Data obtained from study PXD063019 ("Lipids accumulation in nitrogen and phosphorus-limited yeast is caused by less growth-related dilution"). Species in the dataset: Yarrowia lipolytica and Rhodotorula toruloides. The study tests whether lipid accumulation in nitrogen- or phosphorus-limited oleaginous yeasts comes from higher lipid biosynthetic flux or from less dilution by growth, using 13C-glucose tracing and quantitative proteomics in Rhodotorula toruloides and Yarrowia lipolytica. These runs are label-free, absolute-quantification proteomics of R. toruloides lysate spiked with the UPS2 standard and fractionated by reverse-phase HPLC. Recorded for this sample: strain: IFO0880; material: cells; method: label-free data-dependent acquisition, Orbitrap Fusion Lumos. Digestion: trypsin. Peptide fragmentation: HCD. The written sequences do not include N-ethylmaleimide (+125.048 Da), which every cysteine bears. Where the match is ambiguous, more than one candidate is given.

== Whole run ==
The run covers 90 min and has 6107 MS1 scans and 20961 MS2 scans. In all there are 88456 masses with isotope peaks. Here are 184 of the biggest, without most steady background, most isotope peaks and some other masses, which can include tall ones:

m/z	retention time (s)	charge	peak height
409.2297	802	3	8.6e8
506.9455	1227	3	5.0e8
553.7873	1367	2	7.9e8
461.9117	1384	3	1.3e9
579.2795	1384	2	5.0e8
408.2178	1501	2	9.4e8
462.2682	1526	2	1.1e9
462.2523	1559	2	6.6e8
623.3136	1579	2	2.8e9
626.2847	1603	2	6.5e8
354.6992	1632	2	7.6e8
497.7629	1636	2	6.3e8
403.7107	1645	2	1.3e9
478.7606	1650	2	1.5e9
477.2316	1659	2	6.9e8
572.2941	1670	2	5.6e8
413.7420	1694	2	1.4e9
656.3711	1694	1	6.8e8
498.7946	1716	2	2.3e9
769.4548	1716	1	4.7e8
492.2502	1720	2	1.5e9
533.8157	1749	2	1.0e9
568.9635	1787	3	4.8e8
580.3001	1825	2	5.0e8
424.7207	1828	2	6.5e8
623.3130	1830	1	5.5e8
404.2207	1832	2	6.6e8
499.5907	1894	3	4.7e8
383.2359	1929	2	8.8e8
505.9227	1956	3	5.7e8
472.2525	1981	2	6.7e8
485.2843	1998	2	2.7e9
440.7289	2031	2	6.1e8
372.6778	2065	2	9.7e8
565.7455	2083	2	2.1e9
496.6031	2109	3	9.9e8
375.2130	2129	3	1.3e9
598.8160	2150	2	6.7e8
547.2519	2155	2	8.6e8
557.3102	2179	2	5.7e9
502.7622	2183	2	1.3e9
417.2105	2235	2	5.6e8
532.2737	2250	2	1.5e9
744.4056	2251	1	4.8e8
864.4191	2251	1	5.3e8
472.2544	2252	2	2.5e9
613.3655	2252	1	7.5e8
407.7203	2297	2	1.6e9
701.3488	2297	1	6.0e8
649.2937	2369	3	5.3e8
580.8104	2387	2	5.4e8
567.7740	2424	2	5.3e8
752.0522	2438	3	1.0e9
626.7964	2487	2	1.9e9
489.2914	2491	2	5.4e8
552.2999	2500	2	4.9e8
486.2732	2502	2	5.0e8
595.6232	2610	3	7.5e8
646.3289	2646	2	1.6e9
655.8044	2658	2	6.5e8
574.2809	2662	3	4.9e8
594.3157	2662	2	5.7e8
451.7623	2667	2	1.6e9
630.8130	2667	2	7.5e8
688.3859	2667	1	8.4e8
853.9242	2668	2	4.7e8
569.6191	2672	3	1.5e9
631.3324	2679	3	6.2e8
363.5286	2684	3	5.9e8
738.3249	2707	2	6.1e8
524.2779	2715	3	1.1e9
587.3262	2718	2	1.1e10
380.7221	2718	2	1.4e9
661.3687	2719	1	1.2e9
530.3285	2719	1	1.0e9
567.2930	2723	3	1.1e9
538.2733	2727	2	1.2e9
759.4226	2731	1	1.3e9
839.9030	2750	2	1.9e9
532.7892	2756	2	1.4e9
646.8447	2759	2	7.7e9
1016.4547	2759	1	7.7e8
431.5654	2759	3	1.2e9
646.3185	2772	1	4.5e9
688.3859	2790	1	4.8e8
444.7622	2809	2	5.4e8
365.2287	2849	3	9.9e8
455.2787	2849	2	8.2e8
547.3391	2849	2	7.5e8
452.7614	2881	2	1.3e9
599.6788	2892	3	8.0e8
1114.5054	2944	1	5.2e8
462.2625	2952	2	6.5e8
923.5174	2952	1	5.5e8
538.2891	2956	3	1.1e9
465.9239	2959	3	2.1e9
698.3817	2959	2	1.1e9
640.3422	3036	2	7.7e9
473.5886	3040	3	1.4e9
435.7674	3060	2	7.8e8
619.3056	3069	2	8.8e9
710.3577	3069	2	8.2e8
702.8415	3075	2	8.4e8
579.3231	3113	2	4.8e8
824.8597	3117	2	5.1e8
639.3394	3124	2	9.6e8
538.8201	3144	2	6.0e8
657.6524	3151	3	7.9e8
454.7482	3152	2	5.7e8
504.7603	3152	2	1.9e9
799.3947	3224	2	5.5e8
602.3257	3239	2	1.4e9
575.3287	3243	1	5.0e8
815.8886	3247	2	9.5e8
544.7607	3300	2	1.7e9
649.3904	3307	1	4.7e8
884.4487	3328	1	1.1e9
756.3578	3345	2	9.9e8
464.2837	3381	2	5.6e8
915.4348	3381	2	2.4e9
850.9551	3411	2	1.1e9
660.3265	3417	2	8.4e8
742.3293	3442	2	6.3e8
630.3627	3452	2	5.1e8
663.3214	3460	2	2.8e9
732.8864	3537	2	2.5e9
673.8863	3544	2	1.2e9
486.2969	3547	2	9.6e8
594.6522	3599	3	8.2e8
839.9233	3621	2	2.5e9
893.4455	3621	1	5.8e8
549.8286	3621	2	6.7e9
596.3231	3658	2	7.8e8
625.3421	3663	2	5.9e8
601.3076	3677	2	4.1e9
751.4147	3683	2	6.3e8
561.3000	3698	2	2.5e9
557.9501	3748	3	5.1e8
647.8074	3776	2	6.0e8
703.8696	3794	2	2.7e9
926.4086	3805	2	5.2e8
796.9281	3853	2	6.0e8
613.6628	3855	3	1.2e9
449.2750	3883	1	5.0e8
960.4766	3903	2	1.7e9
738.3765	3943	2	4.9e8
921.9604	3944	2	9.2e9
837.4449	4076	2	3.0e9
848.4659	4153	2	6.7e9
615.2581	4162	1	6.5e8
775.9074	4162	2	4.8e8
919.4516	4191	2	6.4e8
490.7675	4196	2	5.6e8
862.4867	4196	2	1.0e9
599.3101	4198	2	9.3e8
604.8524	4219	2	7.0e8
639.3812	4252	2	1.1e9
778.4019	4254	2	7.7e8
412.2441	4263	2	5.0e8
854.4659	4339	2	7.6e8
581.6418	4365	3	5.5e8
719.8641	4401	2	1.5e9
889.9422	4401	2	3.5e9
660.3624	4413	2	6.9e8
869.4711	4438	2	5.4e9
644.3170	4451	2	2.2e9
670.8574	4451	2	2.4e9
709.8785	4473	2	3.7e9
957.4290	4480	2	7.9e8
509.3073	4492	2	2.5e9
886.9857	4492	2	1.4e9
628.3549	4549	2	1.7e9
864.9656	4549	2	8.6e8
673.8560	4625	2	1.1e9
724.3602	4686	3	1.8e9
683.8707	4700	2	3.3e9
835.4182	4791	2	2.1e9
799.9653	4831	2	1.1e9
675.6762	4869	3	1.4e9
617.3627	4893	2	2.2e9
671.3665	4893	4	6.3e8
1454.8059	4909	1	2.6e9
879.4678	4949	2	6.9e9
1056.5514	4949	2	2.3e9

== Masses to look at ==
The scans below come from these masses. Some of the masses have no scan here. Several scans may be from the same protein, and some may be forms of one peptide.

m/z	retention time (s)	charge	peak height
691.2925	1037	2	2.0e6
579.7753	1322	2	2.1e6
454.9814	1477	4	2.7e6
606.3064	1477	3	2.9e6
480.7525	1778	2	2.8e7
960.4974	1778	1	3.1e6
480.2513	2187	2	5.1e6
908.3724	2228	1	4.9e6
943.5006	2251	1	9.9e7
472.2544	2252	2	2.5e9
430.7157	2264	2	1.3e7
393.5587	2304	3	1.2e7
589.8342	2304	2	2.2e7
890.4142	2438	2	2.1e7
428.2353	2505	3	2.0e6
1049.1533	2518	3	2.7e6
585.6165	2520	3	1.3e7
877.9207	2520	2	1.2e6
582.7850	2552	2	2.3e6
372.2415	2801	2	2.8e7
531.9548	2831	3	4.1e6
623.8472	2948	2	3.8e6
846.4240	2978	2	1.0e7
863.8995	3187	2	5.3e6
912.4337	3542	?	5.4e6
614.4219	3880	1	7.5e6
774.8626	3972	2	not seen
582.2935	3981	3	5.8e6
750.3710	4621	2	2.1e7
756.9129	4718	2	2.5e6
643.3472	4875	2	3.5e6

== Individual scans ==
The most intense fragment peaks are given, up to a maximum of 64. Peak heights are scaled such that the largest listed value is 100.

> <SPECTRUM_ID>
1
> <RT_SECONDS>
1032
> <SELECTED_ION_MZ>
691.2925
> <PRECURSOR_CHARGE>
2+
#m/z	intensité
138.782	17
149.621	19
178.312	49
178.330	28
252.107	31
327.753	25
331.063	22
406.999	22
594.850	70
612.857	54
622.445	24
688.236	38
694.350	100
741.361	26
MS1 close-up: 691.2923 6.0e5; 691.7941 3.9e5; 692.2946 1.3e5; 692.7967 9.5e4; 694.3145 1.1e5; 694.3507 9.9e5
Ions assigned: 694.35 -> y6; 688.24 -> b5
Top candidate: MDFYMTSFDPK 60%

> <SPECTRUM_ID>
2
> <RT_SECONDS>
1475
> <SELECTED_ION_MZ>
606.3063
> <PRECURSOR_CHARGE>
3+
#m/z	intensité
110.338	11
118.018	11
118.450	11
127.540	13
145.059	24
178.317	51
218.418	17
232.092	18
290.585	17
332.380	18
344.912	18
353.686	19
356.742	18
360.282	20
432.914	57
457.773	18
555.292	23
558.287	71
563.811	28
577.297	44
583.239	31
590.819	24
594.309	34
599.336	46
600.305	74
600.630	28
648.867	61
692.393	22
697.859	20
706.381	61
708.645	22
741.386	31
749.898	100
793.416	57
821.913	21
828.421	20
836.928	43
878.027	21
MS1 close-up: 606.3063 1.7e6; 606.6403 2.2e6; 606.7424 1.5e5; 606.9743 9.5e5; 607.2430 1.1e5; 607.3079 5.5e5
Ions assigned: 563.81 -> y10^2; 599.34 -> y11^2; 648.87 -> y12^2; 706.38 -> y13^2; 749.90 -> y14^2; 793.42 -> y15^2; 836.93 -> y16^2; 558.29 -> y16^3; 577.30 -> y17^3; 145.06 -> b2; 232.09 -> b3; 821.91 -> b17^2; 590.82 -> y11-NH3^2; 697.86 -> y13-NH3^2; 741.39 -> y14-NH3^2; 828.42 -> y16-NH3^2; 600.31 -> p-H2O^3; 600.63 -> p-NH3^3
Top candidate: SGSSSDVAMGGSRPRPIR 90%

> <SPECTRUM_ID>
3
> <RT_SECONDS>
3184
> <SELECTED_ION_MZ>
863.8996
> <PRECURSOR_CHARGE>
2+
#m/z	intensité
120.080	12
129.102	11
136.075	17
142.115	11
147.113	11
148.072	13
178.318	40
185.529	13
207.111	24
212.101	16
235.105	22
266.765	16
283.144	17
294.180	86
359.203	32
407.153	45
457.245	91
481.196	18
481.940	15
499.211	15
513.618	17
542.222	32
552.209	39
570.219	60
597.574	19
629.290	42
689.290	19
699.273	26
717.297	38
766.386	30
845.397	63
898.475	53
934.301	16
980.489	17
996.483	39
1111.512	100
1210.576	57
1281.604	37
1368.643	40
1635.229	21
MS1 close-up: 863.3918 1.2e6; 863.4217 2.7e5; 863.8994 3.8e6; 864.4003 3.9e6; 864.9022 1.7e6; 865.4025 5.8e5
Ions assigned: 359.20 -> y3; 766.39 -> y6; 996.48 -> y8; 1111.51 -> y9; 1210.58 -> y10; 1281.60 -> y11; 1368.64 -> y12; 212.10 -> b3-H2O; 499.21 -> b6-H2O; 136.08 -> imm Y
Top candidate: GATESAVDTEMYISPR 90%

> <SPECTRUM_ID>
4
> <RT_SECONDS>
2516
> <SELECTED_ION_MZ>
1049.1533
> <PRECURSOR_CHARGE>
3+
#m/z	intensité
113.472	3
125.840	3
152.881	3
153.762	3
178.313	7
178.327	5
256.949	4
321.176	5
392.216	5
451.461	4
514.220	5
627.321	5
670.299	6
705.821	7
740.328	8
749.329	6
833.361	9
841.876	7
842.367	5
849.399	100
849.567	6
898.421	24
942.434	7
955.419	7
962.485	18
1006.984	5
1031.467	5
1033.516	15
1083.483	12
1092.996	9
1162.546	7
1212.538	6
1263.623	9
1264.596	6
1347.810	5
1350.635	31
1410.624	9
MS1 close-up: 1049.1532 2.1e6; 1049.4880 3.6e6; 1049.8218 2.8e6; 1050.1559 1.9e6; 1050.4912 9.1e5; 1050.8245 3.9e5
Ions assigned: 321.18 -> y3; 392.22 -> y4; 849.40 -> y9; 962.49 -> y10; 1033.52 -> y11; 1162.55 -> y12; 1263.62 -> y13; 1350.64 -> y14; 514.22 -> b5; 955.42 -> b10; 1083.48 -> b11; 670.30 -> b13^2; 1410.62 -> b14; 705.82 -> b14^2; 749.33 -> b15^2; 841.88 -> b17^2; 898.42 -> b18^2; 740.33 -> b15-H2O^2; 833.36 -> b17-NH3^2
Top candidate: STSTHPTDGAQQQASANISTEALPSASDASSK 90%

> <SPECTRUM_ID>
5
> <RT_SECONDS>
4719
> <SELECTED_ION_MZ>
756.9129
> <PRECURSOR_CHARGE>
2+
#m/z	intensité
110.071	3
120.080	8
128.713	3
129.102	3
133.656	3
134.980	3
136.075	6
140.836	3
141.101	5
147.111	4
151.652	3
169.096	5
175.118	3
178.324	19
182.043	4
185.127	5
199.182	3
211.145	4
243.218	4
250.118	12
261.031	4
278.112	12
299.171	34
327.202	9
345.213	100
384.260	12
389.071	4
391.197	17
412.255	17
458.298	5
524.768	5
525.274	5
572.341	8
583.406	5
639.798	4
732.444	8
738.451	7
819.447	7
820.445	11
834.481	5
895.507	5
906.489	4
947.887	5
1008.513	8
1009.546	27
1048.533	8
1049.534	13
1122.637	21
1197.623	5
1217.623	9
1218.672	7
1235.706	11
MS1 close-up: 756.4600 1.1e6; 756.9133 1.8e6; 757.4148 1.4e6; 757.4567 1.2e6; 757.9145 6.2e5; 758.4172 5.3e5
Ions assigned: 732.44 -> y6; 895.51 -> y7; 1009.55 -> y8; 1122.64 -> y9; 1235.71 -> y10; 278.11 -> b2; 391.20 -> b3; 1008.51 -> b8; 1218.67 -> b10; 250.12 -> a2; 136.08 -> imm Y
Top candidate: NYLINYARPLIY 99%

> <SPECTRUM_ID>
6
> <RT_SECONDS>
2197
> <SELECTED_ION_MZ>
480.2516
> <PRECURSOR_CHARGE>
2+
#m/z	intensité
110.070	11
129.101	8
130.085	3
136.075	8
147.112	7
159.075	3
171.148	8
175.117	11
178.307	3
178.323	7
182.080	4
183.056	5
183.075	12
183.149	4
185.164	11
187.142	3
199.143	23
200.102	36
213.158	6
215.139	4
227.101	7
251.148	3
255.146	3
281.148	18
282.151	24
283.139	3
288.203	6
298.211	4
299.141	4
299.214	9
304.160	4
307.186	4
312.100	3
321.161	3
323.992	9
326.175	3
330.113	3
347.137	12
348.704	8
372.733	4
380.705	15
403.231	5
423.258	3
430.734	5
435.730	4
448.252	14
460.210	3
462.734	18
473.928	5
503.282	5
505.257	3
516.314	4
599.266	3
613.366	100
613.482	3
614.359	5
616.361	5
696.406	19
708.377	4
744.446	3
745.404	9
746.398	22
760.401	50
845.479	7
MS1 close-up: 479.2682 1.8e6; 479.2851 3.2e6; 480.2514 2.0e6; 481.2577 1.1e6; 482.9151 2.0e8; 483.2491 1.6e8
Ions assigned: 175.12 -> y1; 304.16 -> y2; 403.23 -> y3; 516.31 -> y4; 613.37 -> y5; 307.19 -> y5^2; 760.40 -> y6; 380.71 -> y6^2; 200.10 -> b2; 347.14 -> b3; 696.41 -> y6-CH4SO; 348.70 -> y6-CH4SO^2; 435.73 -> y7-H2O^2; 183.08 -> b2-NH3; 283.14 -> b3-CH4SO; 330.11 -> b3-NH3; 448.25 -> p-CH4SO^2; 185.16 -> int. IV-CO; 213.16 -> int. IV
Top candidate: AQM(ox)PIVER 99%

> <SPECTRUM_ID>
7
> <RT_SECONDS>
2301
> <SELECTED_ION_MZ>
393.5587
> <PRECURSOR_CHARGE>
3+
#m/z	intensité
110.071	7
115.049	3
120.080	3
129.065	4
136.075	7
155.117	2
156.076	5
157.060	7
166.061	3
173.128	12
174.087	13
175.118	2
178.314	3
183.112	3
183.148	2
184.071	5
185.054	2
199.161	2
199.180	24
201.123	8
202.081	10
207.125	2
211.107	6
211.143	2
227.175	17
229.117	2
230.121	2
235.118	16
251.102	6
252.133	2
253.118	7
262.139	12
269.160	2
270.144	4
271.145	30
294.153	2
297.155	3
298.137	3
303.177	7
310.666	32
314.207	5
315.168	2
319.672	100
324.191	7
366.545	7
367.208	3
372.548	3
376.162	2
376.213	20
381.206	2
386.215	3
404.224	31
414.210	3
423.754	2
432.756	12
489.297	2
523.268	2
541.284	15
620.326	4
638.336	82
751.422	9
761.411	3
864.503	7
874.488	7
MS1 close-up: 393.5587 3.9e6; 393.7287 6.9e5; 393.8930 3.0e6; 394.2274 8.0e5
Ions assigned: 175.12 -> y1; 303.18 -> y3; 404.22 -> y4; 541.28 -> y5; 271.15 -> y5^2; 638.34 -> y6; 319.67 -> y6^2; 751.42 -> y7; 376.21 -> y7^2; 864.50 -> y8; 432.76 -> y8^2; 489.30 -> y9^2; 202.08 -> b2; 315.17 -> b3; 386.22 -> y4-H2O; 523.27 -> y5-H2O; 262.14 -> y5-H2O^2; 620.33 -> y6-H2O; 310.67 -> y6-H2O^2; 367.21 -> y7-H2O^2; 423.75 -> y8-H2O^2; 184.07 -> b2-H2O; 185.05 -> b2-NH3; 297.16 -> b3-H2O; 298.14 -> b3-NH3; 174.09 -> a2; 129.07 -> int. AG; 173.13 -> int. SI-CO; 183.11 -> int. SI-H2O; 183.15 -> int. LP-CO; 199.18 -> int. IL-CO; 201.12 -> int. SI; 207.13 -> int. PH-CO; 211.14 -> int. LP; 227.18 -> int. IL; 235.12 -> int. PH; 314.21 -> int. SIL; 110.07 -> imm H
Top candidate: NSILLPHTAGR 99%

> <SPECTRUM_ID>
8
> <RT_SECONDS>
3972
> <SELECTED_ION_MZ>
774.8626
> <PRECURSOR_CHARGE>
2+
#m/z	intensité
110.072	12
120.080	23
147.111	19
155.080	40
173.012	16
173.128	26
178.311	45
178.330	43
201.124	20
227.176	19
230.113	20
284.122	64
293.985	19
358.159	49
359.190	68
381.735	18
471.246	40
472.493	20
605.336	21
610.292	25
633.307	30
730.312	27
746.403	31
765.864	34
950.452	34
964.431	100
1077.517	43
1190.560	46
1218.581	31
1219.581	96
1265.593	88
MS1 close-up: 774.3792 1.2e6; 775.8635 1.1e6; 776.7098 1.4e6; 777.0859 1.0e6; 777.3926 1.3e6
Ions assigned: 147.11 -> y1; 359.19 -> y3; 950.45 -> y8; 1265.59 -> y11; 633.31 -> y11^2; 155.08 -> b2; 284.12 -> b3; 765.86 -> p-H2O^2; 120.08 -> imm F
Top candidate: PGEPAFLEAYDPDK 75%

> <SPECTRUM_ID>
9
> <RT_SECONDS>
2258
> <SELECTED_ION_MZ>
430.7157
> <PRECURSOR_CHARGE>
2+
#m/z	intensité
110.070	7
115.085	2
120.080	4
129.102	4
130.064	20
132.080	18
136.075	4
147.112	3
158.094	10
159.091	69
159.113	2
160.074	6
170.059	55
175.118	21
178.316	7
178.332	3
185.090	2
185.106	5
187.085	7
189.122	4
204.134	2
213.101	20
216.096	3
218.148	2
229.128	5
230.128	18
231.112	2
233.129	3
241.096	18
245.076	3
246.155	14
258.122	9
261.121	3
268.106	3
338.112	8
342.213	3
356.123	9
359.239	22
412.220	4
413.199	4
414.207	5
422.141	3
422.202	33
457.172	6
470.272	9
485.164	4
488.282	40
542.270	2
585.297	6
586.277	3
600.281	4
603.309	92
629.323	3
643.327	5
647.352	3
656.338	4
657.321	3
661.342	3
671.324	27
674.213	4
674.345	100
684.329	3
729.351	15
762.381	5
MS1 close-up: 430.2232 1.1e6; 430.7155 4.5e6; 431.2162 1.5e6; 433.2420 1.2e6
Ions assigned: 175.12 -> y1; 246.16 -> y2; 359.24 -> y3; 488.28 -> y4; 603.31 -> y5; 674.35 -> y6; 258.12 -> b2; 158.09 -> y1-NH3; 229.13 -> y2-NH3; 342.21 -> y3-NH3; 470.27 -> y4-H2O; 585.30 -> y5-H2O; 586.28 -> y5-NH3; 656.34 -> y6-H2O; 657.32 -> y6-NH3; 230.13 -> a2; 422.20 -> p-NH3^2; 245.08 -> int. DE; 159.09 -> imm W
Top candidate: WADELAR 99%

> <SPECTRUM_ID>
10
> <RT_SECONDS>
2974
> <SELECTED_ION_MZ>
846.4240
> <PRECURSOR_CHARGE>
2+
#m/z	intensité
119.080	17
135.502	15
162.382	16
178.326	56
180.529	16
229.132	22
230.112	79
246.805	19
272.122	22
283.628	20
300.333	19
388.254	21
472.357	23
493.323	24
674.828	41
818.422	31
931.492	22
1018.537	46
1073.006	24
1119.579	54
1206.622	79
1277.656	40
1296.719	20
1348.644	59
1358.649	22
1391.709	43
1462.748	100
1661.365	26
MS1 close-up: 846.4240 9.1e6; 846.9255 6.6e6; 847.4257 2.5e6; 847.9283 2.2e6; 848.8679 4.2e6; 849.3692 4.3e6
Ions assigned: 388.25 -> y3; 818.42 -> y7; 931.49 -> y8; 1018.54 -> y9; 1119.58 -> y10; 1206.62 -> y11; 1277.66 -> y12; 1391.71 -> y14; 1462.75 -> y15; 230.11 -> b2
Top candidate: TQAGGASTSLDDSIQIK 99%

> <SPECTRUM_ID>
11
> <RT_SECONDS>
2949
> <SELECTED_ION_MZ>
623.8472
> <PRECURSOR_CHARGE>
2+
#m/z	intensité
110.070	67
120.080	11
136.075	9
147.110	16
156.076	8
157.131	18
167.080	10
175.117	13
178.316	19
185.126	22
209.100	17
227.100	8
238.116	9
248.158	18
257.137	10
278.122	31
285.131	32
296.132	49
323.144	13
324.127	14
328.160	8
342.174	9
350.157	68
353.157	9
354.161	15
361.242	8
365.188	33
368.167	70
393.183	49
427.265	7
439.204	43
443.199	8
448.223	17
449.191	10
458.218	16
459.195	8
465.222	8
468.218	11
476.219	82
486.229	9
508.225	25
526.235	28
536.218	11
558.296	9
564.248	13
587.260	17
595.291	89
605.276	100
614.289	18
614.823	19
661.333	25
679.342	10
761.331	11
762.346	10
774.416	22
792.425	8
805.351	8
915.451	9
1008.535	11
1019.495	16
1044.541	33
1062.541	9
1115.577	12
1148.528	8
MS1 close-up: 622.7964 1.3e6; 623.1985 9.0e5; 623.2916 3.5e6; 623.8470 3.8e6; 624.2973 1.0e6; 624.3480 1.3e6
Ions assigned: none
Top candidate: not identified

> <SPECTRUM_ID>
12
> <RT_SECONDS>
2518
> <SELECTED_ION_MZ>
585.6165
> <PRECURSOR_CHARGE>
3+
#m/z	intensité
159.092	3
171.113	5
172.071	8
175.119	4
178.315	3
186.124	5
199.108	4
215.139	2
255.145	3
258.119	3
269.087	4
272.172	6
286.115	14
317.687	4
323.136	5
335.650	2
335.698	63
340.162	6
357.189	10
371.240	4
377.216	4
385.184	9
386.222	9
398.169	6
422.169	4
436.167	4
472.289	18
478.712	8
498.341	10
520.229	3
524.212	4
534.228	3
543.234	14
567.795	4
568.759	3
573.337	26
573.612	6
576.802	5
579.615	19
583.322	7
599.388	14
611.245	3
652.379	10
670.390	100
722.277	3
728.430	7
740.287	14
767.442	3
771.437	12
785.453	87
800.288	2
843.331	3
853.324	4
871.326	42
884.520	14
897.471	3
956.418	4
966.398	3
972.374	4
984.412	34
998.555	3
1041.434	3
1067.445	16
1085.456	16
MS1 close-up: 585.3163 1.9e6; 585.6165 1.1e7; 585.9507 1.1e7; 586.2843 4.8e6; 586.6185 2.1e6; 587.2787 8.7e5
Ions assigned: 175.12 -> y1; 272.17 -> y2; 371.24 -> y3; 186.12 -> y3^2; 472.29 -> y4; 573.34 -> y5; 670.39 -> y6; 335.70 -> y6^2; 771.44 -> y7; 386.22 -> y7^2; 884.52 -> y8; 524.21 -> b5; 611.25 -> b6; 740.29 -> b7; 871.33 -> b8; 436.17 -> b8^2; 984.41 -> b9; 1085.46 -> b10; 543.23 -> b10^2; 255.15 -> y2-NH3; 652.38 -> y6-H2O; 377.22 -> y7-H2O^2; 722.28 -> b7-H2O; 853.32 -> b8-H2O; 966.40 -> b9-H2O; 1067.45 -> b10-H2O; 534.23 -> b10-H2O^2; 843.33 -> a8; 956.42 -> a9; 579.62 -> p-H2O^3; 171.11 -> int. TP-CO; 199.11 -> int. TP; 215.14 -> int. LT
Top candidate: AGEEHSEMLTPTTVPR 99%
Likely co-fragmented peptide: GNNVGETPLIR [z=2] - 172.07 -> b2; 286.12 -> b3; 385.18 -> b4; 498.34 -> y4; 599.39 -> y5; 728.43 -> y6; 785.45 -> y7

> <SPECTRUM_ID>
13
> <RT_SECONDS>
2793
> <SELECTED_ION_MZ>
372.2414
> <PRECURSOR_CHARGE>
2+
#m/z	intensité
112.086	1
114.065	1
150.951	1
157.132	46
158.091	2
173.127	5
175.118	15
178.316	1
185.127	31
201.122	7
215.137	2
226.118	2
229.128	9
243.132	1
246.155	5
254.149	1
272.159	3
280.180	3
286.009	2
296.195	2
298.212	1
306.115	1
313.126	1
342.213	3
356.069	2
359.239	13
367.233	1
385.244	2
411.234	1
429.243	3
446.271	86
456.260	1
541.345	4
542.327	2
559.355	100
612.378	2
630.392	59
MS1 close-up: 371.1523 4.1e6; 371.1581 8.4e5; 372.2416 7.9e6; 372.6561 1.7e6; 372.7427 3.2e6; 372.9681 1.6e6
Ions assigned: 175.12 -> y1; 246.16 -> y2; 359.24 -> y3; 446.27 -> y4; 559.36 -> y5; 280.18 -> y5^2; 630.39 -> y6; 185.13 -> b2; 298.21 -> b3; 385.24 -> b4; 158.09 -> y1-NH3; 229.13 -> y2-NH3; 342.21 -> y3-NH3; 429.24 -> y4-NH3; 541.35 -> y5-H2O; 542.33 -> y5-NH3; 612.38 -> y6-H2O; 367.23 -> b4-H2O; 157.13 -> a2; 173.13 -> int. IS-CO; 201.12 -> int. IS; 254.15 -> int. AIS-H2O; 272.16 -> int. AIS; 112.09 -> imm R-NH3
Top candidate: LAISIAR 50%; LALSIAR 50%

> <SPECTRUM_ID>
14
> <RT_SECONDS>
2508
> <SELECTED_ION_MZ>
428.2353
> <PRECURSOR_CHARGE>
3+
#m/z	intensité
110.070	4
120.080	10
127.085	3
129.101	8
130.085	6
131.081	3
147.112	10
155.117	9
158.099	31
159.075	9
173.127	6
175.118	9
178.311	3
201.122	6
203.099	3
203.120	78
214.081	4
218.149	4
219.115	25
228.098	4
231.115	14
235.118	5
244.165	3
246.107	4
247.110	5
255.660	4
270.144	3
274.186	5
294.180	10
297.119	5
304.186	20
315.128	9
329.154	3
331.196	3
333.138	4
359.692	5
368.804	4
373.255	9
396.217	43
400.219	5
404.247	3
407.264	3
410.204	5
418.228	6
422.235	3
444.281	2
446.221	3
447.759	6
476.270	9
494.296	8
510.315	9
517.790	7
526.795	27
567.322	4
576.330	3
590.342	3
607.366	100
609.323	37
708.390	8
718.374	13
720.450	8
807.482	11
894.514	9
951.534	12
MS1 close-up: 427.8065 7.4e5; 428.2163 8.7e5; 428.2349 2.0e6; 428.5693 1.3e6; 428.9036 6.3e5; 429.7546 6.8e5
Ions assigned: 175.12 -> y1; 274.19 -> y2; 373.26 -> y3; 510.32 -> y4; 255.66 -> y4^2; 607.37 -> y5; 304.19 -> y5^2; 720.45 -> y6; 807.48 -> y7; 404.25 -> y7^2; 894.51 -> y8; 447.76 -> y8^2; 951.53 -> y9; 476.27 -> y9^2; 526.80 -> y10^2; 576.33 -> y11^2; 231.12 -> b2; 590.34 -> y5-NH3; 517.79 -> y10-H2O^2; 567.32 -> y11-H2O^2; 203.12 -> a2; 422.24 -> p-H2O^3; 131.08 -> int. TG-CO; 159.08 -> int. TG; 173.13 -> int. VT-CO; 201.12 -> int. VT; 228.10 -> int. TGS-H2O; 235.12 -> int. PH; 246.11 -> int. TGS; 333.14 -> int. TGSS; 110.07 -> imm H
Top candidate: MVTGSSLPHVVR 99%

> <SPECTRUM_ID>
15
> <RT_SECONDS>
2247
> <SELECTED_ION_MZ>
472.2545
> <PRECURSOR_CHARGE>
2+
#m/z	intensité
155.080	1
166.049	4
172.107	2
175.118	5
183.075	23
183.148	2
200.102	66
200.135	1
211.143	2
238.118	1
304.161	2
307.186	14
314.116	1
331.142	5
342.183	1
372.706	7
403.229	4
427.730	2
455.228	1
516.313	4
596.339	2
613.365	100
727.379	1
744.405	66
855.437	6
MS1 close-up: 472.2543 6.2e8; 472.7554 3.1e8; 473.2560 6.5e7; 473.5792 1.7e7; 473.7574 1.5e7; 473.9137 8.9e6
Relative to scan 6, the neutral mass is about 15.99 Da lighter. Shared peaks include that scan's b2, y1, y2, y3, y4, y5 and y5^2. Moved by the same mass, divided by the ion's charge: scan 6's b3 to 331.14, y6 to 744.41, y6^2 to 372.71.
Ions assigned: 175.12 -> y1; 304.16 -> y2; 403.23 -> y3; 516.31 -> y4; 613.37 -> y5; 307.19 -> y5^2; 744.41 -> y6; 372.71 -> y6^2; 200.10 -> b2; 331.14 -> b3; 596.34 -> y5-NH3; 727.38 -> y6-NH3; 855.44 -> y7-NH3; 427.73 -> y7-H2O^2; 183.08 -> b2-NH3; 314.12 -> b3-NH3; 172.11 -> a2; 183.15 -> int. PI-CO; 211.14 -> int. PI; 342.18 -> int. MPI
Top candidate: AQMPIVER 99%

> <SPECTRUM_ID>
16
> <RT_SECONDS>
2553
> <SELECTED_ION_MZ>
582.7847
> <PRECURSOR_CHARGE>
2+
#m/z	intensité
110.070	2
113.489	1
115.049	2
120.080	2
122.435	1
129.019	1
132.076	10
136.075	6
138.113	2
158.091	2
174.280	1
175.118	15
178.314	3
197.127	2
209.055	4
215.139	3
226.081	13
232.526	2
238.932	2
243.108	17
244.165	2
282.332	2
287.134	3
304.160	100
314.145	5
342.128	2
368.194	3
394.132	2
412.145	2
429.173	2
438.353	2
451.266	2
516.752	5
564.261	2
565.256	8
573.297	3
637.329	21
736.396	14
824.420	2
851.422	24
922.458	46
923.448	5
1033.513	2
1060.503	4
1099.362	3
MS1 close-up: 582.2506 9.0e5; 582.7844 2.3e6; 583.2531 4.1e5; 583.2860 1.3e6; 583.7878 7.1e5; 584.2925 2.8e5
Ions assigned: 175.12 -> y1; 451.27 -> y3; 637.33 -> y5; 736.40 -> y6; 851.42 -> y7; 922.46 -> y8; 243.11 -> b2; 314.15 -> b3; 429.17 -> b4; 158.09 -> y1-NH3; 516.75 -> y9-H2O^2; 226.08 -> b2-NH3; 412.15 -> b4-NH3; 136.08 -> imm Y
Top candidate: NQADVGEYLR 99%

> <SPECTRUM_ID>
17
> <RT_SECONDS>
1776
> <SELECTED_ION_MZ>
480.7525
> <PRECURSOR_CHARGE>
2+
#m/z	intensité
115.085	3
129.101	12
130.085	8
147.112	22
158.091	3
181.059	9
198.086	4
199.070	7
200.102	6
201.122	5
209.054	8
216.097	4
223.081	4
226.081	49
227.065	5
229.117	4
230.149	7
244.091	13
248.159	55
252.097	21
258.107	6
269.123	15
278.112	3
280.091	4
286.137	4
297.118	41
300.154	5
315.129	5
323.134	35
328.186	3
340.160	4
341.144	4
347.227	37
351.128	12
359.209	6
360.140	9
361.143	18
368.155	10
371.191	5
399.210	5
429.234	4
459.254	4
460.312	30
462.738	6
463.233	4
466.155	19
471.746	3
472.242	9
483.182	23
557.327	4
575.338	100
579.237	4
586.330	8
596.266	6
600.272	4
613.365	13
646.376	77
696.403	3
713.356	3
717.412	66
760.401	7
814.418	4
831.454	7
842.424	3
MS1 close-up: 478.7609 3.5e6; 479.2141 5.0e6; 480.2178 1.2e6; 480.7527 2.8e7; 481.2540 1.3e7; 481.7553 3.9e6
Ions assigned: 147.11 -> y1; 248.16 -> y2; 347.23 -> y3; 460.31 -> y4; 575.34 -> y5; 646.38 -> y6; 717.41 -> y7; 359.21 -> y7^2; 831.45 -> y8; 244.09 -> b2; 315.13 -> b3; 129.10 -> y1-H2O; 130.09 -> y1-NH3; 230.15 -> y2-H2O; 557.33 -> y5-H2O; 226.08 -> b2-H2O; 227.07 -> b2-NH3; 297.12 -> b3-H2O; 368.16 -> b4-H2O; 483.18 -> b5-H2O; 596.27 -> b6-H2O; 216.10 -> a2; 471.75 -> p-H2O^2; 472.24 -> p-NH3^2; 201.12 -> int. VT; 229.12 -> int. DI; 258.11 -> int. AAD; 300.15 -> int. ADI; 328.19 -> int. DIV; 371.19 -> int. AADI; 429.23 -> int. DIVT
Top candidate: ENAADIVTK 99%

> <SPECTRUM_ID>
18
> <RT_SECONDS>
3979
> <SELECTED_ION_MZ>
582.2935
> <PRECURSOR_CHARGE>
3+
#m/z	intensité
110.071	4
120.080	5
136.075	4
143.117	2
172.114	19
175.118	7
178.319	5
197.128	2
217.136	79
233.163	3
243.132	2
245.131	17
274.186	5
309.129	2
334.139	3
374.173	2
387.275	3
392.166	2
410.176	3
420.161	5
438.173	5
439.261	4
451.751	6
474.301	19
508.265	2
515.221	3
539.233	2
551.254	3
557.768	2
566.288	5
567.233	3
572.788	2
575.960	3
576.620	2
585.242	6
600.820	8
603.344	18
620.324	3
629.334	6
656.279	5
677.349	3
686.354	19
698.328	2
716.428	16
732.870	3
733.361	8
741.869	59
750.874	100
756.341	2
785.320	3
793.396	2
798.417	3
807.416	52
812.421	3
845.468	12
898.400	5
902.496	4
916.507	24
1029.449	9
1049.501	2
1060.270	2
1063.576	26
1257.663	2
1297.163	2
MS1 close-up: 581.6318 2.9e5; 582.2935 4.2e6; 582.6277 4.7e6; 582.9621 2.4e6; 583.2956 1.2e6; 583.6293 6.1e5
Ions assigned: 175.12 -> y1; 274.19 -> y2; 387.28 -> y3; 474.30 -> y4; 603.34 -> y5; 716.43 -> y6; 845.47 -> y7; 916.51 -> y8; 1063.58 -> y9; 600.82 -> y10^2; 1257.66 -> y11; 629.33 -> y11^2; 686.35 -> y12^2; 750.87 -> y13^2; 807.42 -> y14^2; 245.13 -> b2; 374.17 -> b3; 1029.45 -> b9; 515.22 -> b9^2; 620.32 -> y11-H2O^2; 677.35 -> y12-H2O^2; 741.87 -> y13-H2O^2; 798.42 -> y14-H2O^2; 217.14 -> a2; 576.62 -> p-NH3^3; 243.13 -> int. IE; 309.13 -> int. NGH; 438.17 -> int. ENGH; 110.07 -> imm H; 120.08 -> imm F
Top candidate: MIENGHFAELESIVR 99%

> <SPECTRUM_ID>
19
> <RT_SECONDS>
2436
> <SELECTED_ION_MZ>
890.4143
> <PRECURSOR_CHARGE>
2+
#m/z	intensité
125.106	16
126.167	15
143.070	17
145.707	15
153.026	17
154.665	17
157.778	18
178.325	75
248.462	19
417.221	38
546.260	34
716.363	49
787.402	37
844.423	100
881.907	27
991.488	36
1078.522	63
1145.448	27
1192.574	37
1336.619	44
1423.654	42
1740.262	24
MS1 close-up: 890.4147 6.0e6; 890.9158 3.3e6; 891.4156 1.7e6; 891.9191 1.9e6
Ions assigned: 417.22 -> y5; 546.26 -> y6; 716.36 -> y8; 787.40 -> y9; 844.42 -> y10; 991.49 -> y11; 1078.52 -> y12; 1192.57 -> y13; 1336.62 -> y15; 1423.65 -> y16; 881.91 -> p-NH3^2
Top candidate: LNESGSNSFGAAVEGGGAR 99%

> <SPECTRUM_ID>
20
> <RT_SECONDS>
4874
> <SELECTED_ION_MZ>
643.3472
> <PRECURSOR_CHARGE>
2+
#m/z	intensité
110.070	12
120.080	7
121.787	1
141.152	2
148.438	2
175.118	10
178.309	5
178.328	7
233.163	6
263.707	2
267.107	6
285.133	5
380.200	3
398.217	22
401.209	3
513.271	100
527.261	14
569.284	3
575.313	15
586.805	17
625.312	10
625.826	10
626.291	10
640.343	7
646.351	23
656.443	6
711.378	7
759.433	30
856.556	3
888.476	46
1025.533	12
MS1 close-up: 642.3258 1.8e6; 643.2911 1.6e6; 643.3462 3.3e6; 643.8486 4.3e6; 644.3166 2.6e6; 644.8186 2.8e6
Ions assigned: none
Top candidate: no confident match

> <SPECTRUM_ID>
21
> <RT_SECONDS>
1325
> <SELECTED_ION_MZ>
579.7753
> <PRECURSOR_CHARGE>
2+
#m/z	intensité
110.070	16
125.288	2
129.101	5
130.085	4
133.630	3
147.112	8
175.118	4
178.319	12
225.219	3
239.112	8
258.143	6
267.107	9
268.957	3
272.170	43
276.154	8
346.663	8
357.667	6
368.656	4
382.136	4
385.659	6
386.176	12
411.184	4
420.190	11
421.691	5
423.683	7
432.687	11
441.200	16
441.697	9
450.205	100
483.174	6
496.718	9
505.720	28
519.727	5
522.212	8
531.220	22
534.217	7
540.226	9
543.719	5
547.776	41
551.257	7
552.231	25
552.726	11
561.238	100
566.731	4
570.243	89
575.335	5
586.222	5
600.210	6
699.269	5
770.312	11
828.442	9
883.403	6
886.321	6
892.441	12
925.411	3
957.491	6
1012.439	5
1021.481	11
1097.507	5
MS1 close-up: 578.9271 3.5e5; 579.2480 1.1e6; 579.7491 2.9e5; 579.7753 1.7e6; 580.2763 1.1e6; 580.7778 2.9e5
Ions assigned: 147.11 -> y1; 276.15 -> y2; 892.44 -> y8; 1021.48 -> y9; 267.11 -> b2; 382.14 -> b3; 600.21 -> b5; 699.27 -> b6; 770.31 -> b7; 385.66 -> b7^2; 883.40 -> b8; 1012.44 -> b9; 129.10 -> y1-H2O; 130.09 -> y1-NH3; 258.14 -> y2-H2O; 828.44 -> y8-CH4SO; 957.49 -> y9-CH4SO; 239.11 -> a2; 547.78 -> p-CH4SO^2; 110.07 -> imm H
Top candidate: HEDAM(ox)VAIEK 99%

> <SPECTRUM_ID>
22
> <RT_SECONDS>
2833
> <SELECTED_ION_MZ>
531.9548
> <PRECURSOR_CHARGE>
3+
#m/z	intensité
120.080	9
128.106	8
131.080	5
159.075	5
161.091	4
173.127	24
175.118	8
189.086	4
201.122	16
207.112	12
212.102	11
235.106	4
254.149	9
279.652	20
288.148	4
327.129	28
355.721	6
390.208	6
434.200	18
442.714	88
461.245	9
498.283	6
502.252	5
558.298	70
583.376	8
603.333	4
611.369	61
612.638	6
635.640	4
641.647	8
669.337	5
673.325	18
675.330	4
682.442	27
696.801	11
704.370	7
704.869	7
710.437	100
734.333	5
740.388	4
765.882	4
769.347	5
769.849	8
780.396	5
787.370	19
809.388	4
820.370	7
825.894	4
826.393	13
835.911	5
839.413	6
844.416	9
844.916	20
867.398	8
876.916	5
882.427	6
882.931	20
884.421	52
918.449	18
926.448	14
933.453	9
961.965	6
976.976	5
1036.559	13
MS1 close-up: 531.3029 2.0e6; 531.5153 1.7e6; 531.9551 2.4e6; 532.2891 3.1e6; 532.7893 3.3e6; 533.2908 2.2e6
Ions assigned: 175.12 -> y1; 390.21 -> y3; 461.25 -> y4; 558.30 -> y5; 279.65 -> y5^2; 673.33 -> y6; 787.37 -> y7; 884.42 -> y8; 442.71 -> y8^2; 288.15 -> b2; 498.28 -> b4; 611.37 -> b5; 710.44 -> b6; 355.72 -> b6^2; 1036.56 -> b9; 867.40 -> y8-NH3; 434.20 -> y8-NH3^2; 583.38 -> a5; 682.44 -> a6; 131.08 -> int. AS-CO; 159.08 -> int. AS; 212.10 -> int. PN; 327.13 -> int. PND
Top candidate: MRPLLVPNDPASQR 99%

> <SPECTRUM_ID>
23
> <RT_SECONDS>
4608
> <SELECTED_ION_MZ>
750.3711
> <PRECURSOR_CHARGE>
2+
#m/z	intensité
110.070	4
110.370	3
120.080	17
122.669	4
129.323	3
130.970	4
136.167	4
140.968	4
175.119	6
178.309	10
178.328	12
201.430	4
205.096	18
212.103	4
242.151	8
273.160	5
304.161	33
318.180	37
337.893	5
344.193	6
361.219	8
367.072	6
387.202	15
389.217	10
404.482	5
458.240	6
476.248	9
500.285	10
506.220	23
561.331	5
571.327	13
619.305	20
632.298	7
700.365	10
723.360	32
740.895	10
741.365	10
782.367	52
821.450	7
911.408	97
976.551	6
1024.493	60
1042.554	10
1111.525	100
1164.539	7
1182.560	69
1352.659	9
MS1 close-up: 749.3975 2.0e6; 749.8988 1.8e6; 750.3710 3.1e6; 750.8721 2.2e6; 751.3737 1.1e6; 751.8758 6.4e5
Ions assigned: 175.12 -> y1; 304.16 -> y2; 506.22 -> y4; 619.31 -> y5; 782.37 -> y6; 911.41 -> y7; 1024.49 -> y8; 1111.53 -> y9; 1182.56 -> y10; 1352.66 -> y12; 205.10 -> b2; 318.18 -> b3; 389.22 -> b4; 476.25 -> b5; 1164.54 -> y10-H2O; 458.24 -> b5-H2O; 571.33 -> b6-H2O; 700.37 -> b7-H2O; 361.22 -> a4; 741.37 -> p-H2O^2; 242.15 -> int. GLA; 120.08 -> imm F
Top candidate: FGLASIEYLSDER 99%

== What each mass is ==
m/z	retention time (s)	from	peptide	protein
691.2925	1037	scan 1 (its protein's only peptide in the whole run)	MDFYMTSFDPK (uncertain)	Proteophosphoglycan ppg4 (A0A0K3CEW9), if the peptide is right (rests on one peptide)
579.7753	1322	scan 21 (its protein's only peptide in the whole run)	HEDAM(ox)VAIEK	RHTO0S04e06898g1_1 (A0A061APQ8) (rests on one peptide)
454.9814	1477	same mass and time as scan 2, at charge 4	SGSSSDVAMGGSRPRPIR	Proteophosphoglycan ppg4 (A0A2T0A8D0)
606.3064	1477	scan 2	SGSSSDVAMGGSRPRPIR	Proteophosphoglycan ppg4 (A0A2T0A8D0)
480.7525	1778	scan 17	ENAADIVTK	Inositol-1-monophosphatase (A0A061BHH4)
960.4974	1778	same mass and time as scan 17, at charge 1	ENAADIVTK	Inositol-1-monophosphatase (A0A061BHH4)
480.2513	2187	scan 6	AQM(ox)PIVER	40S ribosomal protein s5 (A0A511KD00)
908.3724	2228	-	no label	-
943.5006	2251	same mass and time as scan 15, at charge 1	AQMPIVER	40S ribosomal protein s5 (A0A511KD00)
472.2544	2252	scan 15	AQMPIVER	40S ribosomal protein s5 (A0A511KD00)
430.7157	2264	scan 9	WADELAR	Calcipressin-domain containing protein (A0A2S9ZZT6)
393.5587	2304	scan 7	NSILLPHTAGR	40S ribosomal protein s5 (A0A511KD00)
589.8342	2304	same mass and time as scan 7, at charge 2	NSILLPHTAGR	40S ribosomal protein s5 (A0A511KD00)
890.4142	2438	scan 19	LNESGSNSFGAAVEGGGAR	Calcipressin-domain containing protein (A0A2S9ZZT6)
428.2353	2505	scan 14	MVTGSSLPHVVR	FGENESH: predicted gene_8.28 protein (A0A0K3CI63)
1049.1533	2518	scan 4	STSTHPTDGAQQQASANISTEALPSASDASSK	Coronin (A0A0K3CBL6)
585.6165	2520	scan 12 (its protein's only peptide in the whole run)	AGEEHSEMLTPTTVPR	Putative tyrosine-protein phosphatase OCA1 (A0A2T0A046) (rests on one peptide)
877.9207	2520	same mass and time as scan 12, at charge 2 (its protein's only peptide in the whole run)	AGEEHSEMLTPTTVPR	Putative tyrosine-protein phosphatase OCA1 (A0A2T0A046) (rests on one peptide)
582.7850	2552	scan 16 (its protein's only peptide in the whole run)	NQADVGEYLR	60S ribosome subunit biogenesis protein NIP7 (A0A061ATT5) (rests on one peptide)
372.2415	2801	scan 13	LAISIAR (I or L uncertain)	Coronin (A0A0K3CBL6)
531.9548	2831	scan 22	MRPLLVPNDPASQR	FGENESH: predicted gene_8.28 protein (A0A0K3CI63)
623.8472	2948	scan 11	no label	-
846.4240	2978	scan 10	TQAGGASTSLDDSIQIK	Inositol-1-monophosphatase (A0A061BHH4)
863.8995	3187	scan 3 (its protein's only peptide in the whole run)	GATESAVDTEMYISPR	Proteophosphoglycan ppg4 (A0A0K3CNS1) (rests on one peptide)
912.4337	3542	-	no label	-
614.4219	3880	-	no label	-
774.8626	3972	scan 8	PGEPAFLEAYDPDK (uncertain)	RHTO0S01e06612g1_1 (A0A061ADZ6), if the peptide is right
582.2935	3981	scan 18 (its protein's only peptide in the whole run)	MIENGHFAELESIVR	ATP-dependent RNA helicase (A0A0K3CH85) (rests on one peptide)
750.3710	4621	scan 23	FGLASIEYLSDER	RHTO0S01e06612g1_1 (A0A061ADZ6)
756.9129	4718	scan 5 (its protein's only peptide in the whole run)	NYLINYARPLIY	non-specific serine/threonine protein kinase (A0A511KPG6) (rests on one peptide)
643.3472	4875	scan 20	no label	-

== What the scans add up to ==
- Scans 4 and 13: 2 peptides of Coronin (FGENESH: predicted gene_3.247, A0A0K3CBL6). These scans cover residues 1321-1327 and 1461-1492 of its 1709 residues.
- Scans 6, 7 and 15: 2 peptides of 40S ribosomal protein s5 (Rt10032_c05g2268, A0A511KD00). These scans cover residues 72-82 and 91-98 of its 231 residues.
- Scans 9 and 19: 2 peptides of Calcipressin-domain containing protein (AAT19DRAFT_10109, A0A2S9ZZT6). These scans cover residues 113-119 and 240-258 of its 268 residues.
- Scans 10 and 17: 2 peptides of Inositol-1-monophosphatase (RHTO0S_26e01332g, A0A061BHH4). These scans cover residues 37-62 of its 378 residues.
- Scans 14 and 22: 2 peptides of FGENESH: predicted gene_8.28 protein (FGENESH: predicted gene_8.28, A0A0K3CI63). These scans cover residues 1820-1833 and 2021-2032 of its 2122 residues.